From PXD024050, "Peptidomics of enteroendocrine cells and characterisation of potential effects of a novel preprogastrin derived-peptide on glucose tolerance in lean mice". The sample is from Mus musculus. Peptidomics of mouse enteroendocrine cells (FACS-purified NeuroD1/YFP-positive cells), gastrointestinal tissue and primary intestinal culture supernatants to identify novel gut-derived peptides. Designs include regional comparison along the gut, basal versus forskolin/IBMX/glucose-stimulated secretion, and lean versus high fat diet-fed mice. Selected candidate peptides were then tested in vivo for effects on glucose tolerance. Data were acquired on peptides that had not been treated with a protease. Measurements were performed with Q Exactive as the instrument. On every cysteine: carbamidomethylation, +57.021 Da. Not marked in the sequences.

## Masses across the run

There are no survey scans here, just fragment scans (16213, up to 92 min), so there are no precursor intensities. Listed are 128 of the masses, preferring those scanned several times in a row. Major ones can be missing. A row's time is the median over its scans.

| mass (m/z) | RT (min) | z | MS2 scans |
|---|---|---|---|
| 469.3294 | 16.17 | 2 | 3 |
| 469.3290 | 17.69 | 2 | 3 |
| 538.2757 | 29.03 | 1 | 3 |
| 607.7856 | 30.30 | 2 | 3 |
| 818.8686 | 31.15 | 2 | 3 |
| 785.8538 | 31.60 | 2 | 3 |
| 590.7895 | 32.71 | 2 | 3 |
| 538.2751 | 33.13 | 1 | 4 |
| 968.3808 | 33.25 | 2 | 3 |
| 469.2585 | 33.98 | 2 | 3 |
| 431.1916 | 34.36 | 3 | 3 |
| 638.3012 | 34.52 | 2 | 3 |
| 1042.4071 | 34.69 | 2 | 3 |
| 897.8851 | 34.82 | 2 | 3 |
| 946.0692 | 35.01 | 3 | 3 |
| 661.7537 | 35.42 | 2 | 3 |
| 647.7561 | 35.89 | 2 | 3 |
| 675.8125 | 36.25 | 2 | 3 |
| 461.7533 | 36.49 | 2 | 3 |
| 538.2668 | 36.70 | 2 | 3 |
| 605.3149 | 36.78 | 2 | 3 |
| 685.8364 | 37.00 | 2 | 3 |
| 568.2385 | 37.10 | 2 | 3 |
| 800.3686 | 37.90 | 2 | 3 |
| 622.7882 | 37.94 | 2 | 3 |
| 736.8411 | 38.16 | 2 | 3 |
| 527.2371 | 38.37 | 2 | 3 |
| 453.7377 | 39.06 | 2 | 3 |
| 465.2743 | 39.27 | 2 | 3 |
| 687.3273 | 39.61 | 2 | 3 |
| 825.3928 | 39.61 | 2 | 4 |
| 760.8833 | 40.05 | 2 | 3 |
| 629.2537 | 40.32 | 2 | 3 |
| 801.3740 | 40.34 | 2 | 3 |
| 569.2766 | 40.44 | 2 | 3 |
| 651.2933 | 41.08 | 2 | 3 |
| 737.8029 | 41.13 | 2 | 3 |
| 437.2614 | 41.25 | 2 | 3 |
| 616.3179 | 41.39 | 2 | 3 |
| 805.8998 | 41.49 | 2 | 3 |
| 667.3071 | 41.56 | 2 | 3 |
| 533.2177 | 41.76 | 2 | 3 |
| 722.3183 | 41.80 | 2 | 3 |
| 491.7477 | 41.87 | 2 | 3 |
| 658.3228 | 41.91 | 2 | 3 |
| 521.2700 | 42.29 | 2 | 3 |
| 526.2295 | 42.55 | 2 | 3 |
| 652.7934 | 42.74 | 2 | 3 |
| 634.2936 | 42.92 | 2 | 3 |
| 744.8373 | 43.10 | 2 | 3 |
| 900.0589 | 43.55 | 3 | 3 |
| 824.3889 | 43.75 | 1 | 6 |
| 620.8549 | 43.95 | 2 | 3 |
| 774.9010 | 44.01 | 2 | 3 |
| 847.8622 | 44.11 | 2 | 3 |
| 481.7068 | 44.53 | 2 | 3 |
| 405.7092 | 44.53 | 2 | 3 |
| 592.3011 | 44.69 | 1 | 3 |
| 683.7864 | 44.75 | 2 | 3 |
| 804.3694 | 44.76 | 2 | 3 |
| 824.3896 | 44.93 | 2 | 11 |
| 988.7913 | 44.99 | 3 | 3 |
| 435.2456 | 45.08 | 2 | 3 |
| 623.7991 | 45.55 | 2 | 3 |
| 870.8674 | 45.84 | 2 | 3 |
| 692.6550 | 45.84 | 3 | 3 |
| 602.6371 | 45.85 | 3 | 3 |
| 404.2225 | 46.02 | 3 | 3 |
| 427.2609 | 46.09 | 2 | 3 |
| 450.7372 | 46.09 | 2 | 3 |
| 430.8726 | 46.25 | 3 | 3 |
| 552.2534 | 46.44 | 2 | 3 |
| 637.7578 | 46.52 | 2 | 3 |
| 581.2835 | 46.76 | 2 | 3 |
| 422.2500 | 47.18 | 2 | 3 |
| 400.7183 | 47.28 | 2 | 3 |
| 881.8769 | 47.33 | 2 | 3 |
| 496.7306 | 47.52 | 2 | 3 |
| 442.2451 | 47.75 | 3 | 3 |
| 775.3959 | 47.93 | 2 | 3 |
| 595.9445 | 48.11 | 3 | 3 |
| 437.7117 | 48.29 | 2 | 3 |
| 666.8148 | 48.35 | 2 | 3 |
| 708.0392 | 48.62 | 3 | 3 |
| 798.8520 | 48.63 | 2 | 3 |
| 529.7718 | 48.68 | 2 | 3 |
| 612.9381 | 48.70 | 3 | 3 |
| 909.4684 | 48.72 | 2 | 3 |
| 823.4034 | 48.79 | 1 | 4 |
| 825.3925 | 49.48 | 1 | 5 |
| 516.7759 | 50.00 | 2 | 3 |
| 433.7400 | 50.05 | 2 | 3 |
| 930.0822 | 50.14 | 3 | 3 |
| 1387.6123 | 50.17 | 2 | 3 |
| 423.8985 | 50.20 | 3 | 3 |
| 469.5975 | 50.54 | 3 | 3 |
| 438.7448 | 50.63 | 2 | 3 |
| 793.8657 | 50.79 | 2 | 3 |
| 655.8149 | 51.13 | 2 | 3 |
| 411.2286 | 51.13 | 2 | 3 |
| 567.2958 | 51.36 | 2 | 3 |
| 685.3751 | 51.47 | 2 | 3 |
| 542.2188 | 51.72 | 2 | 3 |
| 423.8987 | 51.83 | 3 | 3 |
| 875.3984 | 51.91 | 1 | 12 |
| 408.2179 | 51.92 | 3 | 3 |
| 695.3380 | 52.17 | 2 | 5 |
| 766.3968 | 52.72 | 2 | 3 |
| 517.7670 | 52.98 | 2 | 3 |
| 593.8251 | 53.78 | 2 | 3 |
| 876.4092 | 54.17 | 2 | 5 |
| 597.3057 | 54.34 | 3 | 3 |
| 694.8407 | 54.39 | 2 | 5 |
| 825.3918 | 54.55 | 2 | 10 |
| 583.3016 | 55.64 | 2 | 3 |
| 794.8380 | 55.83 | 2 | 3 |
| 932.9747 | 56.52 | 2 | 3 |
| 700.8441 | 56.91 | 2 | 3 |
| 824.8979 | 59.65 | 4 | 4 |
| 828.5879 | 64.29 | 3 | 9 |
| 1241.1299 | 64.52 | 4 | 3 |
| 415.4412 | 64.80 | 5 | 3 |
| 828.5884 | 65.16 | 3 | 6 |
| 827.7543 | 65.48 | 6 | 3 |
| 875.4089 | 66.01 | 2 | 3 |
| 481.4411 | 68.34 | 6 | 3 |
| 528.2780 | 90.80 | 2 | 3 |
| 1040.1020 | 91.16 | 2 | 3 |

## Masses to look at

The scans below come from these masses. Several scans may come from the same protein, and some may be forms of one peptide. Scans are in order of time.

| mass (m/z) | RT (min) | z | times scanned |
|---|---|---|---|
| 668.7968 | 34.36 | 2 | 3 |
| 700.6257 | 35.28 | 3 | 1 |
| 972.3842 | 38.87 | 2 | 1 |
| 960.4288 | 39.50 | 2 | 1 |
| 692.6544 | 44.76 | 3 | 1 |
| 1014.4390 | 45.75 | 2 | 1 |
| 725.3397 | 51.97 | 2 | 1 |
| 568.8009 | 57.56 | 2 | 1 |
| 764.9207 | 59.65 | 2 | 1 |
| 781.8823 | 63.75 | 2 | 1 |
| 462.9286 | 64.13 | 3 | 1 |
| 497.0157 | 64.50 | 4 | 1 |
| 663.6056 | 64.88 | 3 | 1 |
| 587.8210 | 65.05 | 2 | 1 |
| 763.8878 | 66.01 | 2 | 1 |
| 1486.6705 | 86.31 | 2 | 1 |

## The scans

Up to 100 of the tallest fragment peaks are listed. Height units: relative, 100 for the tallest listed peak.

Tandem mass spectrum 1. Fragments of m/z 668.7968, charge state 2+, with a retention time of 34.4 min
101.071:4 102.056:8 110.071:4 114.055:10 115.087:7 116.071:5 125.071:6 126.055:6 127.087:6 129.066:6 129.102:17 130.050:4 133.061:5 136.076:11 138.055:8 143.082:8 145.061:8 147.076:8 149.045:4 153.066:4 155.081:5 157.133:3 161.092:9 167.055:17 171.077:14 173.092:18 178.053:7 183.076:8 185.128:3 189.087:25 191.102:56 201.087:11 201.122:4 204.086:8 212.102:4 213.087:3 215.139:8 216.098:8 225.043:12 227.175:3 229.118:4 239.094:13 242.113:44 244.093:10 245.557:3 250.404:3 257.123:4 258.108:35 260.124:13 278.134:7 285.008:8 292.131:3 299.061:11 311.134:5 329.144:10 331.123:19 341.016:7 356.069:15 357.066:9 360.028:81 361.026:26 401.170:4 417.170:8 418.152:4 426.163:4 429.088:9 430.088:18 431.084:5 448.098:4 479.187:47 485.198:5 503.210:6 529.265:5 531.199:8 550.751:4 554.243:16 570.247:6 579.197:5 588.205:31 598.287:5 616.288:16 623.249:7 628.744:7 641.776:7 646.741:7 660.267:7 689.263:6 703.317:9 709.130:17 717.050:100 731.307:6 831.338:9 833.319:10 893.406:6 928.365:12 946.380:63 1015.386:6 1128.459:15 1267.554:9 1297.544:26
Peaks accounted for:
191.102 y2+ +TA
278.134 y3+ +S
893.406 y9+
114.055 b1+ +(ac)-A
201.087 b2+ +S
258.108 b3+ +G
329.144 b4+ +A
531.199 b6+ +DS
831.338 b9+ +KGD
946.380 b10+ +D
260.124 y3-H2O+
183.076 b2-H2O+
311.134 b4-H2O+
426.163 b5-H2O+
928.365 b10-H2O+
1128.459 b12-H2O+
173.092 a2+
503.210 a6+
216.098 SGA internal
244.093 GAD internal
331.123 SGAD internal
Peptide: (ac)-ASGADSKGDDLSTA, very high, 99%
From: Transitional endoplasmic reticulum ATPase (Vcp, Q01853)

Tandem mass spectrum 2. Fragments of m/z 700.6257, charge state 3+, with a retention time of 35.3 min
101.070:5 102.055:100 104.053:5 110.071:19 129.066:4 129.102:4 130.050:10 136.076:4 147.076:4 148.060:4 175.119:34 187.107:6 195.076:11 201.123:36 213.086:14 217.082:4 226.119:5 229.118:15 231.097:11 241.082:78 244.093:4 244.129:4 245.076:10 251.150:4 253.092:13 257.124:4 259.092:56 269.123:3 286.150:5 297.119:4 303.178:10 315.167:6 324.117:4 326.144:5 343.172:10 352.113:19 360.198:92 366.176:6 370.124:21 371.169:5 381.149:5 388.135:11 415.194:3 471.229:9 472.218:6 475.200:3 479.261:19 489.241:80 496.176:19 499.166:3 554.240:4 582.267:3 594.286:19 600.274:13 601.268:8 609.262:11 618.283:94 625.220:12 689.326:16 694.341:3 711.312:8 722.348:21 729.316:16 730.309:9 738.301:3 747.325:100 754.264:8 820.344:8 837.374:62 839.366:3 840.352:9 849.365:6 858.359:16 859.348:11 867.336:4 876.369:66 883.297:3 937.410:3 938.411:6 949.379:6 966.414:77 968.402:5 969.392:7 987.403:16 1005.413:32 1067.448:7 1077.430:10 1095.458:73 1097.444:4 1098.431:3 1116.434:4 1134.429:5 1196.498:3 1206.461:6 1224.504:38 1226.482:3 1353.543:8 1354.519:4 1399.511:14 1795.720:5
Peaks accounted for:
175.119 y1+ +R
303.178 y2+ +Q
360.198 y3+ +G
489.241 y4+ +E
618.283 y5+ +E
747.325 y6+ +E
876.369 y7+ +E
1005.413 y8+ +E
229.118 b2+ +DL
479.261 b4+ +IH
594.286 b5+ +D
722.348 b6+ +Q
837.374 b7+ +D
966.414 b8+ +E
1095.458 b9+ +E
1224.504 b10+ +E
1353.543 b11+ +E
286.150 y2-NH3+
343.172 y3-NH3+
471.229 y4-H2O+
472.218 y4-NH3+
600.274 y5-H2O+
729.316 y6-H2O+
858.359 y7-H2O+
859.348 y7-NH3+
987.403 y8-H2O+
1116.434 y9-H2O+
820.344 b7-NH3+
475.200 b8-NH3++
201.123 a2+
1196.498 a10+
217.082 DE-CO internal
231.097 EE-CO internal
241.082 EE-H2O internal
244.093 DQ internal
245.076 DE internal
251.150 IH internal
253.092 HD internal
259.092 EE internal
366.176 IHD internal
370.124 EEE-H2O internal
381.149 HDQ internal
388.135 EEE internal
496.176 HDQD internal
101.070 Imm-Q
102.055 Imm-E
110.071 Imm-H
Peptide: DLIHDQDEEEEEEEGQR, very high, 99%
From: NSFL1 cofactor p47 (Nsfl1c, Q9CZ44)

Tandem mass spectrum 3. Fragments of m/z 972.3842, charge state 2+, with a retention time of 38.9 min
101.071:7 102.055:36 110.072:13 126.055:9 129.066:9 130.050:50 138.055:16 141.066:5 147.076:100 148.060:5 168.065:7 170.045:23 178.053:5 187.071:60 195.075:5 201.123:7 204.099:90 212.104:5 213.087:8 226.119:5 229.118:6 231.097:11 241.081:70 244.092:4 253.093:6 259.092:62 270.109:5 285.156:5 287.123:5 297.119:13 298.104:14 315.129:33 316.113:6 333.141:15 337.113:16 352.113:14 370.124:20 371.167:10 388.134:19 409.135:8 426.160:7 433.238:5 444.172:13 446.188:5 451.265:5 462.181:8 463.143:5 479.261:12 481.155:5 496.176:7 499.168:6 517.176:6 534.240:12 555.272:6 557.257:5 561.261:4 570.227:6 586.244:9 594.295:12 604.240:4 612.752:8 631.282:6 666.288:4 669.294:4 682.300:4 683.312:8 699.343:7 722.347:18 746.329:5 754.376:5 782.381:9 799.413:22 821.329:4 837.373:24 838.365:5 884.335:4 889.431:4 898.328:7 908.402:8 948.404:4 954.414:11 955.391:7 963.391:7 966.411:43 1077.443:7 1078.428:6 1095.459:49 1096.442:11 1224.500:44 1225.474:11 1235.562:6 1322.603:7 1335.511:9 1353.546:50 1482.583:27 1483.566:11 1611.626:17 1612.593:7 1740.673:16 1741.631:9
Compared with scan 2, this peptide measures about 156.10 Da lighter. Shared peaks include that scan's b4+, b5+, b6+, b7+, b8+, b9+, b10+ and b11+. Shifted by that mass: scan 2's y2+ to 147.076 (y1+ here), y3+ to 204.099 (y2+ here), y4+ to 333.141 (y3+ here), y5+ to 462.181 (y4+ here).
Peaks accounted for:
147.076 y1+ +Q
204.099 y2+ +G
333.141 y3+ +E
462.181 y4+ +E
229.118 b2+ +DL
479.261 b4+ +IH
594.295 b5+ +D
722.347 b6+ +Q
837.373 b7+ +D
966.411 b8+ +E
1095.459 b9+ +E
1224.500 b10+ +E
612.752 b10++
1353.546 b11+ +E
1482.583 b12+ +E
1611.626 b13+ +E
1740.673 b14+ +E
129.066 y1-H2O+
130.050 y1-NH3+
187.071 y2-NH3+
315.129 y3-H2O+
316.113 y3-NH3+
444.172 y4-H2O+
948.404 b8-H2O+
1077.443 b9-H2O+
1078.428 b9-NH3+
604.240 b10-NH3++
201.123 a2+
451.265 a4+
231.097 EE-CO internal
241.081 EE-H2O internal
244.092 DQ internal
253.093 HD internal
259.092 EE internal
370.124 EEE-H2O internal
388.134 EEE internal
496.176 HDQD internal
517.176 EEEE internal
101.071 Imm-Q
102.055 Imm-E
110.072 Imm-H
Peptide: DLIHDQDEEEEEEEGQ, very high, 99%
From: NSFL1 cofactor p47 (Nsfl1c, Q9CZ44)

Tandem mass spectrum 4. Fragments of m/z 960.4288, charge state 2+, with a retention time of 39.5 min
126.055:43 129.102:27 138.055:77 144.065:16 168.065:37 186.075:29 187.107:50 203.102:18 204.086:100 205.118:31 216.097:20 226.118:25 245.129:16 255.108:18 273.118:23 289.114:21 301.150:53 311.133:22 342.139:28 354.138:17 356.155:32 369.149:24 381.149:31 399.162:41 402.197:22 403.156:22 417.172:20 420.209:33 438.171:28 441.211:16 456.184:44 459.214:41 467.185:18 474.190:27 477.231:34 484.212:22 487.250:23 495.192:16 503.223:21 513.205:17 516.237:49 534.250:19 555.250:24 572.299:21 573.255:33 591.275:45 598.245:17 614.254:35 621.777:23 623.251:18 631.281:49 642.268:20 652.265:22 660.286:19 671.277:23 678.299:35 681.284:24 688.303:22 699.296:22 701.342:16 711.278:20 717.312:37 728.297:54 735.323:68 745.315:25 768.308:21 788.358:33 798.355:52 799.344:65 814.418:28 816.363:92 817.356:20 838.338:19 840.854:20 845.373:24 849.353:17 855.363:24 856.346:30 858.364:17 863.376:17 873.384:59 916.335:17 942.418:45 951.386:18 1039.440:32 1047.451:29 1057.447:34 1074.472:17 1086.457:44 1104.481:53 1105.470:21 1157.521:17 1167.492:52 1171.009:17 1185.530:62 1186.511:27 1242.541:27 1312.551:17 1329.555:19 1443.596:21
Peaks accounted for:
205.118 y2+ +SV
420.209 y5+ +TGG
477.231 y6+ +G
534.250 y7+ +G
591.275 y8+ +G
678.299 y9+ +S
735.323 y10+ +G
863.376 y11+ +Q
1047.451 y13+ +PS
1104.481 y14+ +G
245.129 b2+ +FP
503.223 b5+ +SGN
631.281 b6+ +Q
688.303 b7+ +G
745.315 b8+ +G
816.363 b9+ +A
873.384 b10+ +G
1185.530 b13+ +PSQ
1242.541 b14+ +G
1443.596 b17+ +SGG
187.107 y2-H2O+
301.150 y4-H2O+
402.197 y5-H2O+
459.214 y6-H2O+
516.237 y7-H2O+
573.255 y8-H2O+
660.286 y9-H2O+
717.312 y10-H2O+
845.373 y11-H2O+
1157.521 y15-H2O+
614.254 b6-NH3+
671.277 b7-NH3+
728.297 b8-NH3+
798.355 b9-H2O+
799.344 b9-NH3+
855.363 b10-H2O+
856.346 b10-NH3+
1039.440 b12-H2O+
1312.551 b15-NH3+
216.097 SQ internal
226.118 AGP internal
255.108 SQG-H2O internal
273.118 SQG internal
356.155 PSGN internal
484.212 PSGNQ internal
Peptide: FPSGNQGGAGPSQGSGGGTGGSV, very high, 99%
From: Transitional endoplasmic reticulum ATPase (Vcp, Q01853)

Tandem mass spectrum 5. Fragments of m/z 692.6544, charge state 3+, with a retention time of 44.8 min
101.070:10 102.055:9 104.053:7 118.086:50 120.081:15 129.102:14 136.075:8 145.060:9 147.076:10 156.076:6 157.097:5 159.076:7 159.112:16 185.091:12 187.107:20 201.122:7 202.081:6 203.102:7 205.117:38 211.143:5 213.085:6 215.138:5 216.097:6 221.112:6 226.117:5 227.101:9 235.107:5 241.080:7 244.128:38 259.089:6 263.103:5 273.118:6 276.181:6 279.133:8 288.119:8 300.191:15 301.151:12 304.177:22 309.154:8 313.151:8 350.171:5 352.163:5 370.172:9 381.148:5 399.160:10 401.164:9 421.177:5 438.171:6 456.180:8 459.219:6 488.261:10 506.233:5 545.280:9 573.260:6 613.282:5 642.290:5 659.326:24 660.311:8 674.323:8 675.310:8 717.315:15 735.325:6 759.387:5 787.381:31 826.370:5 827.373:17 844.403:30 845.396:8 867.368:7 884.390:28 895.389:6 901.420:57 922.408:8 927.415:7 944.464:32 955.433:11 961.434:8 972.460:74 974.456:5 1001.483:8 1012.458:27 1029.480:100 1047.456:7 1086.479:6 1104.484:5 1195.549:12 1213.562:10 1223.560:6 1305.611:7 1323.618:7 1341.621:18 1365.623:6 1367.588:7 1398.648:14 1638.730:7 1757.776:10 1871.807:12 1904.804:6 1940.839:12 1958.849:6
Relative to scan 4, the neutral mass is about 156.10 Da heavier. Recurring here: scan 4's y2+, y10+, y13+ and y14+. Moved by the same mass: scan 4's b5+ to 659.326 (b6+ here), b6+ to 787.381 (b7+ here), b7+ to 844.403 (b8+ here), b8+ to 901.420 (b9+ here), b9+ to 972.460 (b10+ here).
Peaks accounted for:
118.086 y1+ +V
205.117 y2+ +S
735.325 y10+
1047.456 y13+ +PSQ
1104.484 y14+ +G
304.177 b2+ +RF
488.261 b4+ +PS
545.280 b5+ +G
659.326 b6+ +N
787.381 b7+ +Q
844.403 b8+ +G
901.420 b9+ +G
972.460 b10+ +A
1029.480 b11+ +G
1213.562 b13+ +PS
1341.621 b14+ +Q
1398.648 b15+ +G
1757.776 b20+
1871.807 b22+ +GG
1958.849 b23+ +S
187.107 y2-H2O+
244.128 y3-H2O+
301.151 y4-H2O+
459.219 y6-H2O+
573.260 y8-H2O+
717.315 y10-H2O+
1086.479 y14-H2O+
642.290 b6-NH3+
827.373 b8-NH3+
884.390 b9-NH3+
955.433 b10-NH3+
1012.458 b11-NH3+
506.233 b11-H2O++
1195.549 b13-H2O+
1323.618 b14-H2O+
1638.730 b19-H2O+
927.415 b22-H2O++
1940.839 b23-H2O+
276.181 a2+
759.387 a7+
944.464 a10+
1001.483 a11+
145.060 SG internal
157.097 PS-CO internal
159.076 GT internal
185.091 PS internal
202.081 GSG internal
216.097 SQ internal
226.117 AGP internal
273.118 SQG internal
313.151 PSQ internal
370.172 GPSQ internal
101.070 Imm-Q
120.081 Imm-F
Peptide: RFPSGNQGGAGPSQGSGGGTGGSV, very high, 99%
From: Transitional endoplasmic reticulum ATPase (Vcp, Q01853)

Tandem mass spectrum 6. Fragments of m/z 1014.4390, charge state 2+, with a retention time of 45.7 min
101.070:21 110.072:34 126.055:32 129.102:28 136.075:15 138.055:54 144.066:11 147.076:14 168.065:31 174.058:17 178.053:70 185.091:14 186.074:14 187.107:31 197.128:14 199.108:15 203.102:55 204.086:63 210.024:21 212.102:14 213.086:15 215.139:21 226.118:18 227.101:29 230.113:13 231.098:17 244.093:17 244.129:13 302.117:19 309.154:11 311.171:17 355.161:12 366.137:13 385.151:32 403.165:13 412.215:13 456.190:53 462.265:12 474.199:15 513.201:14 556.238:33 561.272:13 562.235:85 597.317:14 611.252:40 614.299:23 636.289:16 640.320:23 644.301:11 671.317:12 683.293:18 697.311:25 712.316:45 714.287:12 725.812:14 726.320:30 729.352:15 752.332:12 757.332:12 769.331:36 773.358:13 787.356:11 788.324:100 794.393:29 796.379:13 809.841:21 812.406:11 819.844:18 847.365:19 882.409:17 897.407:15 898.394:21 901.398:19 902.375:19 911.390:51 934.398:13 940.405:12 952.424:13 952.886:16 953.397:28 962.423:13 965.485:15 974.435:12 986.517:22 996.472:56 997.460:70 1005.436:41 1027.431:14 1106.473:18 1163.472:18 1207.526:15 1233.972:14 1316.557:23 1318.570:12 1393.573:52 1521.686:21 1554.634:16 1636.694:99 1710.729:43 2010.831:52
Peaks accounted for:
1316.557 y14+
174.058 b1+ +(ac)-M
302.117 b2+ +Q
403.165 b3+ +T
474.199 b4+ +A
611.252 b5+ +H
712.316 b6+ +T
769.331 b7+ +G
882.409 b8+ +L
697.311 b13++
725.812 b14++ +G
1521.686 b15+ +A
1636.694 b16+ +D
847.365 b17++ +G
911.390 b18++ +Q
385.151 b3-H2O+
456.190 b4-H2O+
952.424 b9-NH3+
752.332 b15-H2O++
809.841 b16-H2O++
902.375 b18-H2O++
953.397 b19-NH3++
1005.436 p-H2O++
244.093 ADG internal
101.070 Imm-Q
110.072 Imm-H
Peptide: (ac)-MQTAHTGLSHTADGADGQTS, very high, 99%
From: EKC/KEOPS complex subunit Lage3 (Lage3, Q9CR70)

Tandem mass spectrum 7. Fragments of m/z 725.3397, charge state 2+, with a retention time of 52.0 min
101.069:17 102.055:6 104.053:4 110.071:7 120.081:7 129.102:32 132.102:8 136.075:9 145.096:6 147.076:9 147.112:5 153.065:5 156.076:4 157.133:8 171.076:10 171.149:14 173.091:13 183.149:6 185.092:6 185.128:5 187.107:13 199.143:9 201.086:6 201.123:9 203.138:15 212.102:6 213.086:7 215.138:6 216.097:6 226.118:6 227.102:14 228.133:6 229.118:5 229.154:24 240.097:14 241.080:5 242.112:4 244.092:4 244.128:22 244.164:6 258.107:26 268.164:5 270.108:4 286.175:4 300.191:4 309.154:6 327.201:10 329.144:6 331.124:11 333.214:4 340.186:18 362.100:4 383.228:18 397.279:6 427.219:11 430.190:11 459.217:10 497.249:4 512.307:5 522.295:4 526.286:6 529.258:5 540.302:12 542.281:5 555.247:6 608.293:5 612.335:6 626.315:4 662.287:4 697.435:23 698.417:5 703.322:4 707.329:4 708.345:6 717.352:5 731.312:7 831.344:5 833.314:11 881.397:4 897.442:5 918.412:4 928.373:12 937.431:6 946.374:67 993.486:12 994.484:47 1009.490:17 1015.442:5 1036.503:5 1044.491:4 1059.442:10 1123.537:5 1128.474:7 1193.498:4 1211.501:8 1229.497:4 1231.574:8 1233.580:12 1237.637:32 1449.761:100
Relative to scan 1, the neutral mass is about 113.09 Da heavier. Recurring here: scan 1's b2+, b3+, b4+, b9+ and b10+.
Peaks accounted for:
132.102 y1+ +I
203.138 y2+ +A
201.086 b2+ +(ac)-AS
258.107 b3+ +G
329.144 b4+ +A
831.344 b9+
946.374 b10+ +D
185.128 y2-H2O+
286.175 y3-H2O+
1231.574 y13-H2O+
240.097 b3-H2O+
1128.474 b12-H2O+
173.091 a2+
Peptide: (ac)-ASGADSKGDDLSTAI, very high, 99%
From: Transitional endoplasmic reticulum ATPase (Vcp, Q01853)

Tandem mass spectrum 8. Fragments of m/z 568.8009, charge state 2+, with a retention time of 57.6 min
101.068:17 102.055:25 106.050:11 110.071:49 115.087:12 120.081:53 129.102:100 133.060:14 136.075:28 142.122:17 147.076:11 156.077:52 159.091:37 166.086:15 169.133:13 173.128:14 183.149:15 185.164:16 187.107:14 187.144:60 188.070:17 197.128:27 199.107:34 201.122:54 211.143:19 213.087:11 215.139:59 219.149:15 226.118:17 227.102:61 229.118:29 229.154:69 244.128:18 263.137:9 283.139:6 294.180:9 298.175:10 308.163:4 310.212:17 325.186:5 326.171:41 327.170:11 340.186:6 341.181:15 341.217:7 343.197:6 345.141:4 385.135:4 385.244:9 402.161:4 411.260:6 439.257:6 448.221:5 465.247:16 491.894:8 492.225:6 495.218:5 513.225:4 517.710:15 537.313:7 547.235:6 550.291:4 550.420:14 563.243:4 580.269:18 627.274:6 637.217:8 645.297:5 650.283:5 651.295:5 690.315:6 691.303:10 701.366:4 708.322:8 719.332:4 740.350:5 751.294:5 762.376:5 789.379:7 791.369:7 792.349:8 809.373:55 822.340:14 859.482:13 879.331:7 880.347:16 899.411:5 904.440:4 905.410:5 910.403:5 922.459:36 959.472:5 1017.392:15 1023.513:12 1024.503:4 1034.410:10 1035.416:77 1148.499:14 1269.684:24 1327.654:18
Peaks accounted for:
166.086 y1+ +F
294.180 y2+ +K
465.247 y4+ +GN
580.269 y5+ +D
708.322 y6+ +Q
809.373 y7+ +T
922.459 y8+ +I
1023.513 y9+ +T
215.139 b2+ +LT
448.221 y4-NH3+
563.243 y5-NH3+
690.315 y6-H2O+
691.303 y6-NH3+
791.369 y7-H2O+
792.349 y7-NH3+
904.440 y8-H2O+
197.128 b2-H2O+
310.212 b3-H2O+
411.260 b4-H2O+
187.144 a2+
325.186 ITQ-H2O internal
343.197 ITQ internal
345.141 TQD internal
402.161 TQDG internal
120.081 Imm-F
Peptide: LTITQDGNKF, very high, 99%
From: Fatty acid-binding protein, intestinal (Fabp2, P55050)

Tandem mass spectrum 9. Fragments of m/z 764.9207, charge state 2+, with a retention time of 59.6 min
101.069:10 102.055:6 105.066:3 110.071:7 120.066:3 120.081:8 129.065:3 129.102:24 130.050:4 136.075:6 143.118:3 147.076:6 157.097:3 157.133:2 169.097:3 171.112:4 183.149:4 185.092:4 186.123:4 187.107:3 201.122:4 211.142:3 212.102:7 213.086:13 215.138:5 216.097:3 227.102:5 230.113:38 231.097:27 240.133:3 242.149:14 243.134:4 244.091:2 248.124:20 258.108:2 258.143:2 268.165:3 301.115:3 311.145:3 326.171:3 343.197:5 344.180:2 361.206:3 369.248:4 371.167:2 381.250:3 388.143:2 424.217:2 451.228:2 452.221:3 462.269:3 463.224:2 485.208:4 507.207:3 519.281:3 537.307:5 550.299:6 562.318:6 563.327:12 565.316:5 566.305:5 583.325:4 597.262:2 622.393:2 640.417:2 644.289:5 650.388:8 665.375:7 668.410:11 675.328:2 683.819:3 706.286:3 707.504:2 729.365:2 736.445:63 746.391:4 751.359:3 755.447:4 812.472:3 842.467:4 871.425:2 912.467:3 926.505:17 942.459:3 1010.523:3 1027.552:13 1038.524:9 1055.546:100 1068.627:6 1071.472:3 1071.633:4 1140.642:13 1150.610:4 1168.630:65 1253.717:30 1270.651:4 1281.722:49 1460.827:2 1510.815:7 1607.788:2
Peaks accounted for:
120.066 y1+ +T
248.124 y2+ +Q
361.206 y3+ +I
668.410 b6+
755.447 b7+ +S
812.472 b8+ +G
926.505 b9+ +N
1055.546 b10+ +E
1168.630 b11+ +L
1281.722 b12+ +I
102.055 y1-H2O+
230.113 y2-H2O+
231.097 y2-NH3+
343.197 y3-H2O+
344.180 y3-NH3+
1038.524 b10-NH3+
1150.610 b11-H2O+
157.133 a2+
640.417 a6+
1027.552 a10+
1140.642 a11+
1253.717 a12+
143.118 AV-CO internal
169.097 VS-H2O internal
171.112 AV internal
187.107 VS internal
215.138 EL-CO internal
216.097 NE-CO internal
242.149 IQ internal
243.134 EL internal
244.091 NE internal
301.115 GNE internal
388.143 SGNE internal
Peptide: IAVREVSGNELIQT, very high, 99%
From: Fatty acid-binding protein, intestinal (Fabp2, P55050)

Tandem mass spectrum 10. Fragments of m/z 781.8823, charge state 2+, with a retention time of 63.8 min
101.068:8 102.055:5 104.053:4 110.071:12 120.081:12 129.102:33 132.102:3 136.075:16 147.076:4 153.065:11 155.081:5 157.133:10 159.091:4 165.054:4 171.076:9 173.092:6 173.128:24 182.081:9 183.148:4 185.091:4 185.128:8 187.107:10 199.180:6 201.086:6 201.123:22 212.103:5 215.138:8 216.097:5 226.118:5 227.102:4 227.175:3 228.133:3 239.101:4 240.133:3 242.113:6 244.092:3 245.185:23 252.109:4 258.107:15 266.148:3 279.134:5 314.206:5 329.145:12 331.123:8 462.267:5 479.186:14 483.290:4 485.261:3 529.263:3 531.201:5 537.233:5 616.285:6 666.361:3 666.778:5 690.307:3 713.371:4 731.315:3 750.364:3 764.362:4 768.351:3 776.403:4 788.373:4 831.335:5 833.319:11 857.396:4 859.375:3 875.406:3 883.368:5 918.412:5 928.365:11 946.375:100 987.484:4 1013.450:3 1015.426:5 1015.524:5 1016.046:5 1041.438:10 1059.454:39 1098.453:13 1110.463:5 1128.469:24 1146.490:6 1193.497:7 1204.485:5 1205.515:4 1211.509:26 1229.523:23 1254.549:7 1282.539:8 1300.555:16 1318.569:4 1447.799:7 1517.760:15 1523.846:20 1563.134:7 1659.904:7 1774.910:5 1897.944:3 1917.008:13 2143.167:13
Compared with scan 7, this peptide measures about 113.09 Da heavier. The peaks in common include that scan's b2+, b3+, b4+, b9+, b10+ and y1+.
Peaks accounted for:
132.102 y1+ +L
245.185 y2+ +I
201.086 b2+ +(ac)-AS
258.107 b3+ +G
329.145 b4+ +A
531.201 b6+ +DS
831.335 b9+ +KGD
946.375 b10+ +D
1059.454 b11+ +L
1146.490 b12+ +S
1318.569 b14+ +TA
227.175 y2-H2O+
1015.524 y10-NH3+
928.365 b10-H2O+
1041.438 b11-H2O+
1128.469 b12-H2O+
1229.523 b13-H2O+
1300.555 b14-H2O+
173.092 a2+
216.097 SGA internal
244.092 GAD internal
331.123 SGAD internal
Peptide: (ac)-ASGADSKGDDLSTAIL, very high, 99%
From: Transitional endoplasmic reticulum ATPase (Vcp, Q01853)

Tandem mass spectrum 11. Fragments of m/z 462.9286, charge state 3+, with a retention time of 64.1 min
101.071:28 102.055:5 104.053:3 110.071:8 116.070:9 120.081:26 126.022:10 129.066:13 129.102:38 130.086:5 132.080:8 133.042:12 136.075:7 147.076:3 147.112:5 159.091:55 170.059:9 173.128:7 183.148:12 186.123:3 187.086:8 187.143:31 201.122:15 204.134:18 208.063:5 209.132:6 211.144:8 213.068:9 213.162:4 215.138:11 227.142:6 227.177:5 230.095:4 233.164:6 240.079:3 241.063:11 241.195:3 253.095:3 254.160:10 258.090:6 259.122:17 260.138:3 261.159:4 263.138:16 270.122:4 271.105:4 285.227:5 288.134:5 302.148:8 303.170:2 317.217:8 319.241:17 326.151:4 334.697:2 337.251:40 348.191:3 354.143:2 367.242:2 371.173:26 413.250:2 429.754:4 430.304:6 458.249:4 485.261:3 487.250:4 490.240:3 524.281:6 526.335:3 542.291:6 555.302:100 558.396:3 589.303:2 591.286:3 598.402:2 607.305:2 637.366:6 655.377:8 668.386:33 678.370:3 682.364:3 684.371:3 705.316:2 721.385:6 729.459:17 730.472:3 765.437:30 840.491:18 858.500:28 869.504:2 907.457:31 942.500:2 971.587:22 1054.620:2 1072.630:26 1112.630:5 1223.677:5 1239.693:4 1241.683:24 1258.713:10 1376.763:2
Peaks accounted for:
147.112 y1+ +K
204.134 y2+ +G
317.217 y3+ +I
430.304 y4+ +L
558.396 y5+ +K
729.459 y7+ +GN
858.500 y8+ +E
429.754 y8++
971.587 y9+ +I
1072.630 y10+ +T
1258.713 y11+ +W
129.066 b2+ +GA
129.102 y1-H2O+
130.086 y1-NH3+
186.123 y2-H2O+
840.491 y8-H2O+
1054.620 y10-H2O+
1241.683 y11-NH3+
101.071 a2+
413.250 GNKL internal
102.055 Imm-E
159.091 Imm-W
Peptide: GAWTIEGNKLIGK, very high, 99%
From: Fatty acid-binding protein, intestinal (Fabp2, P55050)

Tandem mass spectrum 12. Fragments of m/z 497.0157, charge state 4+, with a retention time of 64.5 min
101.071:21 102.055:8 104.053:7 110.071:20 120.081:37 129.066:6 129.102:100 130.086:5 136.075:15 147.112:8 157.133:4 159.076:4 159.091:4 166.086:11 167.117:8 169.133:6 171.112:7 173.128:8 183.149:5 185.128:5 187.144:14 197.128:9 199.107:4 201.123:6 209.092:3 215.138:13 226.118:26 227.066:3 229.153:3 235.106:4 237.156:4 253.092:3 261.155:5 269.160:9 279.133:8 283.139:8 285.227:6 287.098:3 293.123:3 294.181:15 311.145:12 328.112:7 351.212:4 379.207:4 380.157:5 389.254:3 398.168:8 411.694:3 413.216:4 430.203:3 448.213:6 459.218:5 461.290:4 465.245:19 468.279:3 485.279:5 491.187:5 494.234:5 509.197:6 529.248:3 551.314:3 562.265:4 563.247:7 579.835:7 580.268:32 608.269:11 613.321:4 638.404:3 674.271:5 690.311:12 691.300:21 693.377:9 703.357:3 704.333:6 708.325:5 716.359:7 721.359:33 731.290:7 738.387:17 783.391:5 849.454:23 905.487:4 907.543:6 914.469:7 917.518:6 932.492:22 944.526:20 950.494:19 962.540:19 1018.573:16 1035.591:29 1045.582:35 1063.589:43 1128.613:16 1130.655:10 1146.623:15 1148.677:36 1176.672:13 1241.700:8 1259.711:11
Compared with scan 8, the neutral mass is about 848.45 Da heavier. Shared peaks include that scan's y1+, y2+, y4+, y5+ and y6+. Shifted by that mass: scan 8's b2+ to 1063.589 (b10+ here).
Peaks accounted for:
166.086 y1+ +F
294.181 y2+ +K
465.245 y4+ +GN
580.268 y5+ +D
708.325 y6+ +Q
171.112 b2+ +LG
379.207 b4+ +AH
494.234 b5+ +D
608.269 b6+ +N
721.359 b7+ +L
849.454 b8+ +K
962.540 b9+ +L
1063.589 b10+ +T
1176.672 b11+ +I
448.213 y4-NH3+
562.265 y5-H2O+
563.247 y5-NH3+
690.311 y6-H2O+
691.300 y6-NH3+
703.357 b7-H2O+
704.333 b7-NH3+
944.526 b9-H2O+
1045.582 b10-H2O+
579.835 b11-H2O++
1259.711 b12-H2O+
351.212 a4+
1035.591 a10+
1148.677 a11+
287.098 DGN internal
101.071 Imm-Q
110.071 Imm-H
120.081 Imm-F
Peptide: LGAHDNLKLTITQDGNKF, very high, 99%
From: Fatty acid-binding protein, intestinal (Fabp2, P55050)

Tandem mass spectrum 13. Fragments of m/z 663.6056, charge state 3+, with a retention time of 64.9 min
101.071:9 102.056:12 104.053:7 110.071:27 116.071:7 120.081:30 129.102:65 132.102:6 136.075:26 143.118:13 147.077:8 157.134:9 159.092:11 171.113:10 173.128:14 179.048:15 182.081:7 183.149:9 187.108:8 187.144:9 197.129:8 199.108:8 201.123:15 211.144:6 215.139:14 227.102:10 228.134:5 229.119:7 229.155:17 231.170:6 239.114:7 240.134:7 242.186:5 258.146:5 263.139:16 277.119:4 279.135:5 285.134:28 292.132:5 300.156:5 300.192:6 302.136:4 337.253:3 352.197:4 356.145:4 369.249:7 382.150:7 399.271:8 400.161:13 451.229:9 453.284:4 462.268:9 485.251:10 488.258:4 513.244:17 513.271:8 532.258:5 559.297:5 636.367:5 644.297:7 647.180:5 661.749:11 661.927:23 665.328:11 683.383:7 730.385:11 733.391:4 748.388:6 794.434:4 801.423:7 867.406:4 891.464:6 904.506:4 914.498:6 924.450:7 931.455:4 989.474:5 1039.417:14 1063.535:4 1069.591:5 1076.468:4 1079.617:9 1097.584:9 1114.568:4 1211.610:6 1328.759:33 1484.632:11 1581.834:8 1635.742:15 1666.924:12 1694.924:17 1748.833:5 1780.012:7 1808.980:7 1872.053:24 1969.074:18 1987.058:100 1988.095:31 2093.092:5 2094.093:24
Peaks accounted for: none made
Peptide: none found

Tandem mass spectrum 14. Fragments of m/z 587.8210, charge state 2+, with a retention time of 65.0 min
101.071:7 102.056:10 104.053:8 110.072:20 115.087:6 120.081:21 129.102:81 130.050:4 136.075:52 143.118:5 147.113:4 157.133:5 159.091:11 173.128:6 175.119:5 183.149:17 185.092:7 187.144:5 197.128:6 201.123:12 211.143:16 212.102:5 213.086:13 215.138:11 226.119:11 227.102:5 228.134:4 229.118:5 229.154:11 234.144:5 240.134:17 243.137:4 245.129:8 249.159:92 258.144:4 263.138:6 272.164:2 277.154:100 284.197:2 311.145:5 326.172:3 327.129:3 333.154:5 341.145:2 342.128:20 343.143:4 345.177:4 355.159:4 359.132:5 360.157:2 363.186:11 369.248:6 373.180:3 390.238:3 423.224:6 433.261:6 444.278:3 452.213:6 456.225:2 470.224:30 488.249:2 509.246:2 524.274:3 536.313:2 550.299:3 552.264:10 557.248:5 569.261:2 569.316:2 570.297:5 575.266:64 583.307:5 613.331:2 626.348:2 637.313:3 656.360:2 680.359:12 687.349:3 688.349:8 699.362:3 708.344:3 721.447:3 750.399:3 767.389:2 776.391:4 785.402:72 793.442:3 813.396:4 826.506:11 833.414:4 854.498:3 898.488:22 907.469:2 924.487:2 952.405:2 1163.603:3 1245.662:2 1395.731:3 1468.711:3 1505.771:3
Peaks accounted for:
234.144 y2+ +KS
363.186 y3+ +E
575.266 y5+ +PD
688.349 y6+ +L
785.402 y7+ +P
898.488 y8+ +I
277.154 b2+ +IY
390.238 b3+ +I
345.177 y3-H2O+
767.389 y7-H2O+
249.159 a2+
183.149 IP-CO internal
185.092 PD-CO internal
211.143 IP internal
213.086 PD internal
240.134 EK-H2O internal
258.144 EK internal
326.172 LPD internal
342.128 PDE internal
423.224 PLPD internal
470.224 PDEK internal
552.264 PLPDE internal
680.359 PLPDEK internal
102.056 Imm-E
136.075 Imm-Y
Peptide: IYIPLPDEKS, very high, 98%
From: Transitional endoplasmic reticulum ATPase (Vcp, Q01853)

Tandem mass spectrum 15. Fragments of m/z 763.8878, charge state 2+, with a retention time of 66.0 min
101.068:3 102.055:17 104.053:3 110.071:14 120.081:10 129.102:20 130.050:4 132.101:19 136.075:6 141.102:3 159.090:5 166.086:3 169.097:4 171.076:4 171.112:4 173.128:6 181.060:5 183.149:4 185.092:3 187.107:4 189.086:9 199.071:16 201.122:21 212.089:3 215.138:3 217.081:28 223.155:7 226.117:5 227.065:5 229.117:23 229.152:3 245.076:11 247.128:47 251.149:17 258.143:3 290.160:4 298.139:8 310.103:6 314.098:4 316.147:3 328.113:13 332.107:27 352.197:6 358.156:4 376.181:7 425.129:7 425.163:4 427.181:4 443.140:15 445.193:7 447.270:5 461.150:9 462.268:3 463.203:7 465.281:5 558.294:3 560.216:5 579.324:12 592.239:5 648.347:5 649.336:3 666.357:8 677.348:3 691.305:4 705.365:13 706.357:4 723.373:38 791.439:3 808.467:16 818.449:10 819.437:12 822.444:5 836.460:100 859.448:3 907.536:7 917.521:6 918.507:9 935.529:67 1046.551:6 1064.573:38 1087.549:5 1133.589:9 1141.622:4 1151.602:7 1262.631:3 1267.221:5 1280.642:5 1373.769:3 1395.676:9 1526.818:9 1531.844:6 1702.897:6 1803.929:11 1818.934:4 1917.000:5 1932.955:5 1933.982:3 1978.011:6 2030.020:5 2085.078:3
Peaks accounted for:
132.101 y1+ +L
247.128 y2+ +D
463.203 y4+ +SE
592.239 y5+ +E
251.149 b2+ +HL
352.197 b3+ +T
465.281 b4+ +L
579.324 b5+ +N
666.357 b6+ +S
723.373 b7+ +G
836.460 b8+ +L
935.529 b9+ +V
1064.573 b10+ +E
1151.602 b11+ +S
1280.642 b12+ +E
1395.676 b13+ +D
229.117 y2-H2O+
358.156 y3-H2O+
445.193 y4-H2O+
447.270 b4-H2O+
648.347 b6-H2O+
705.365 b7-H2O+
818.449 b8-H2O+
819.437 b8-NH3+
917.521 b9-H2O+
918.507 b9-NH3+
1046.551 b10-H2O+
1133.589 b11-H2O+
1262.631 b12-H2O+
223.155 a2+
808.467 a8+
907.536 a9+
171.112 GL internal
189.086 ES-CO internal
199.071 ES-H2O internal
215.138 LT internal
217.081 ES internal
227.065 ED-H2O internal
245.076 ED internal
258.143 SGL internal
298.139 VES-H2O internal
314.098 SED-H2O internal
316.147 VES internal
332.107 SED internal
461.150 ESED internal
102.055 Imm-E
110.071 Imm-H
Peptide: HLTLNSGLVESEDL, very high, 99%
From: Palladin (Palld, Q9ET54)

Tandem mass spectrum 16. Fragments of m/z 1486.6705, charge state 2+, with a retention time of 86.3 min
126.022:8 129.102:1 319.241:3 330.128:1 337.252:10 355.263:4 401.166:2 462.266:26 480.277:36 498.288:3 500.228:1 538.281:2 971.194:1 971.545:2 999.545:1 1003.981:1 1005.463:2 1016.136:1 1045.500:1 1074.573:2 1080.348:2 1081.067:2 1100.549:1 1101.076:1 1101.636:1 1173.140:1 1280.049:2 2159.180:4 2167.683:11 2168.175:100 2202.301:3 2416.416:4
Peaks accounted for: none made
Peptide: unassigned

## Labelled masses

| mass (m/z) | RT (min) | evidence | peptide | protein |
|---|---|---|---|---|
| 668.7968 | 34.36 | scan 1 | (ac)-ASGADSKGDDLSTA | Vcp |
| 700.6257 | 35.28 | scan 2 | DLIHDQDEEEEEEEGQR | Nsfl1c |
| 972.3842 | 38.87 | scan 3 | DLIHDQDEEEEEEEGQ | Nsfl1c |
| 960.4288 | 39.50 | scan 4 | FPSGNQGGAGPSQGSGGGTGGSV | Vcp |
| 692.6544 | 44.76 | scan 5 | RFPSGNQGGAGPSQGSGGGTGGSV | Vcp |
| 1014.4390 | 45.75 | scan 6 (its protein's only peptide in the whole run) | (ac)-MQTAHTGLSHTADGADGQTS | Lage3 (rests on one peptide) |
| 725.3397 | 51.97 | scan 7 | (ac)-ASGADSKGDDLSTAI | Vcp |
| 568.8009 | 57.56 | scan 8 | LTITQDGNKF | Fabp2 |
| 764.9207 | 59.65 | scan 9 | IAVREVSGNELIQT | Fabp2 |
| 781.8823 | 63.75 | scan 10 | (ac)-ASGADSKGDDLSTAIL | Vcp |
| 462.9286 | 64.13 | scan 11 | GAWTIEGNKLIGK | Fabp2 |
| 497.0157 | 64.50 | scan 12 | LGAHDNLKLTITQDGNKF | Fabp2 |
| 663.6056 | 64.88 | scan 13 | unknown | - |
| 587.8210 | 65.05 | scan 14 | IYIPLPDEKS | Vcp |
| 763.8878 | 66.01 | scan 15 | HLTLNSGLVESEDL | Palld |
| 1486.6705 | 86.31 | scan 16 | unknown | - |

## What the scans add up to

- Scans 1, 4, 5, 7, 10 and 14: 6 peptides of Transitional endoplasmic reticulum ATPase (Vcp, Q01853). These scans cover residues 2-17, 643-652 and 772-795 of its 806 residues.
- Scans 2 and 3: 2 peptides of NSFL1 cofactor p47 (Nsfl1c, Q9CZ44). These scans cover residues 77-93 of its 370 residues.
- Scans 8, 9, 11 and 12: 4 peptides of Fatty acid-binding protein, intestinal (Fabp2, P55050). These scans cover residues 31-48, 81-93 and 104-117 of its 132 residues.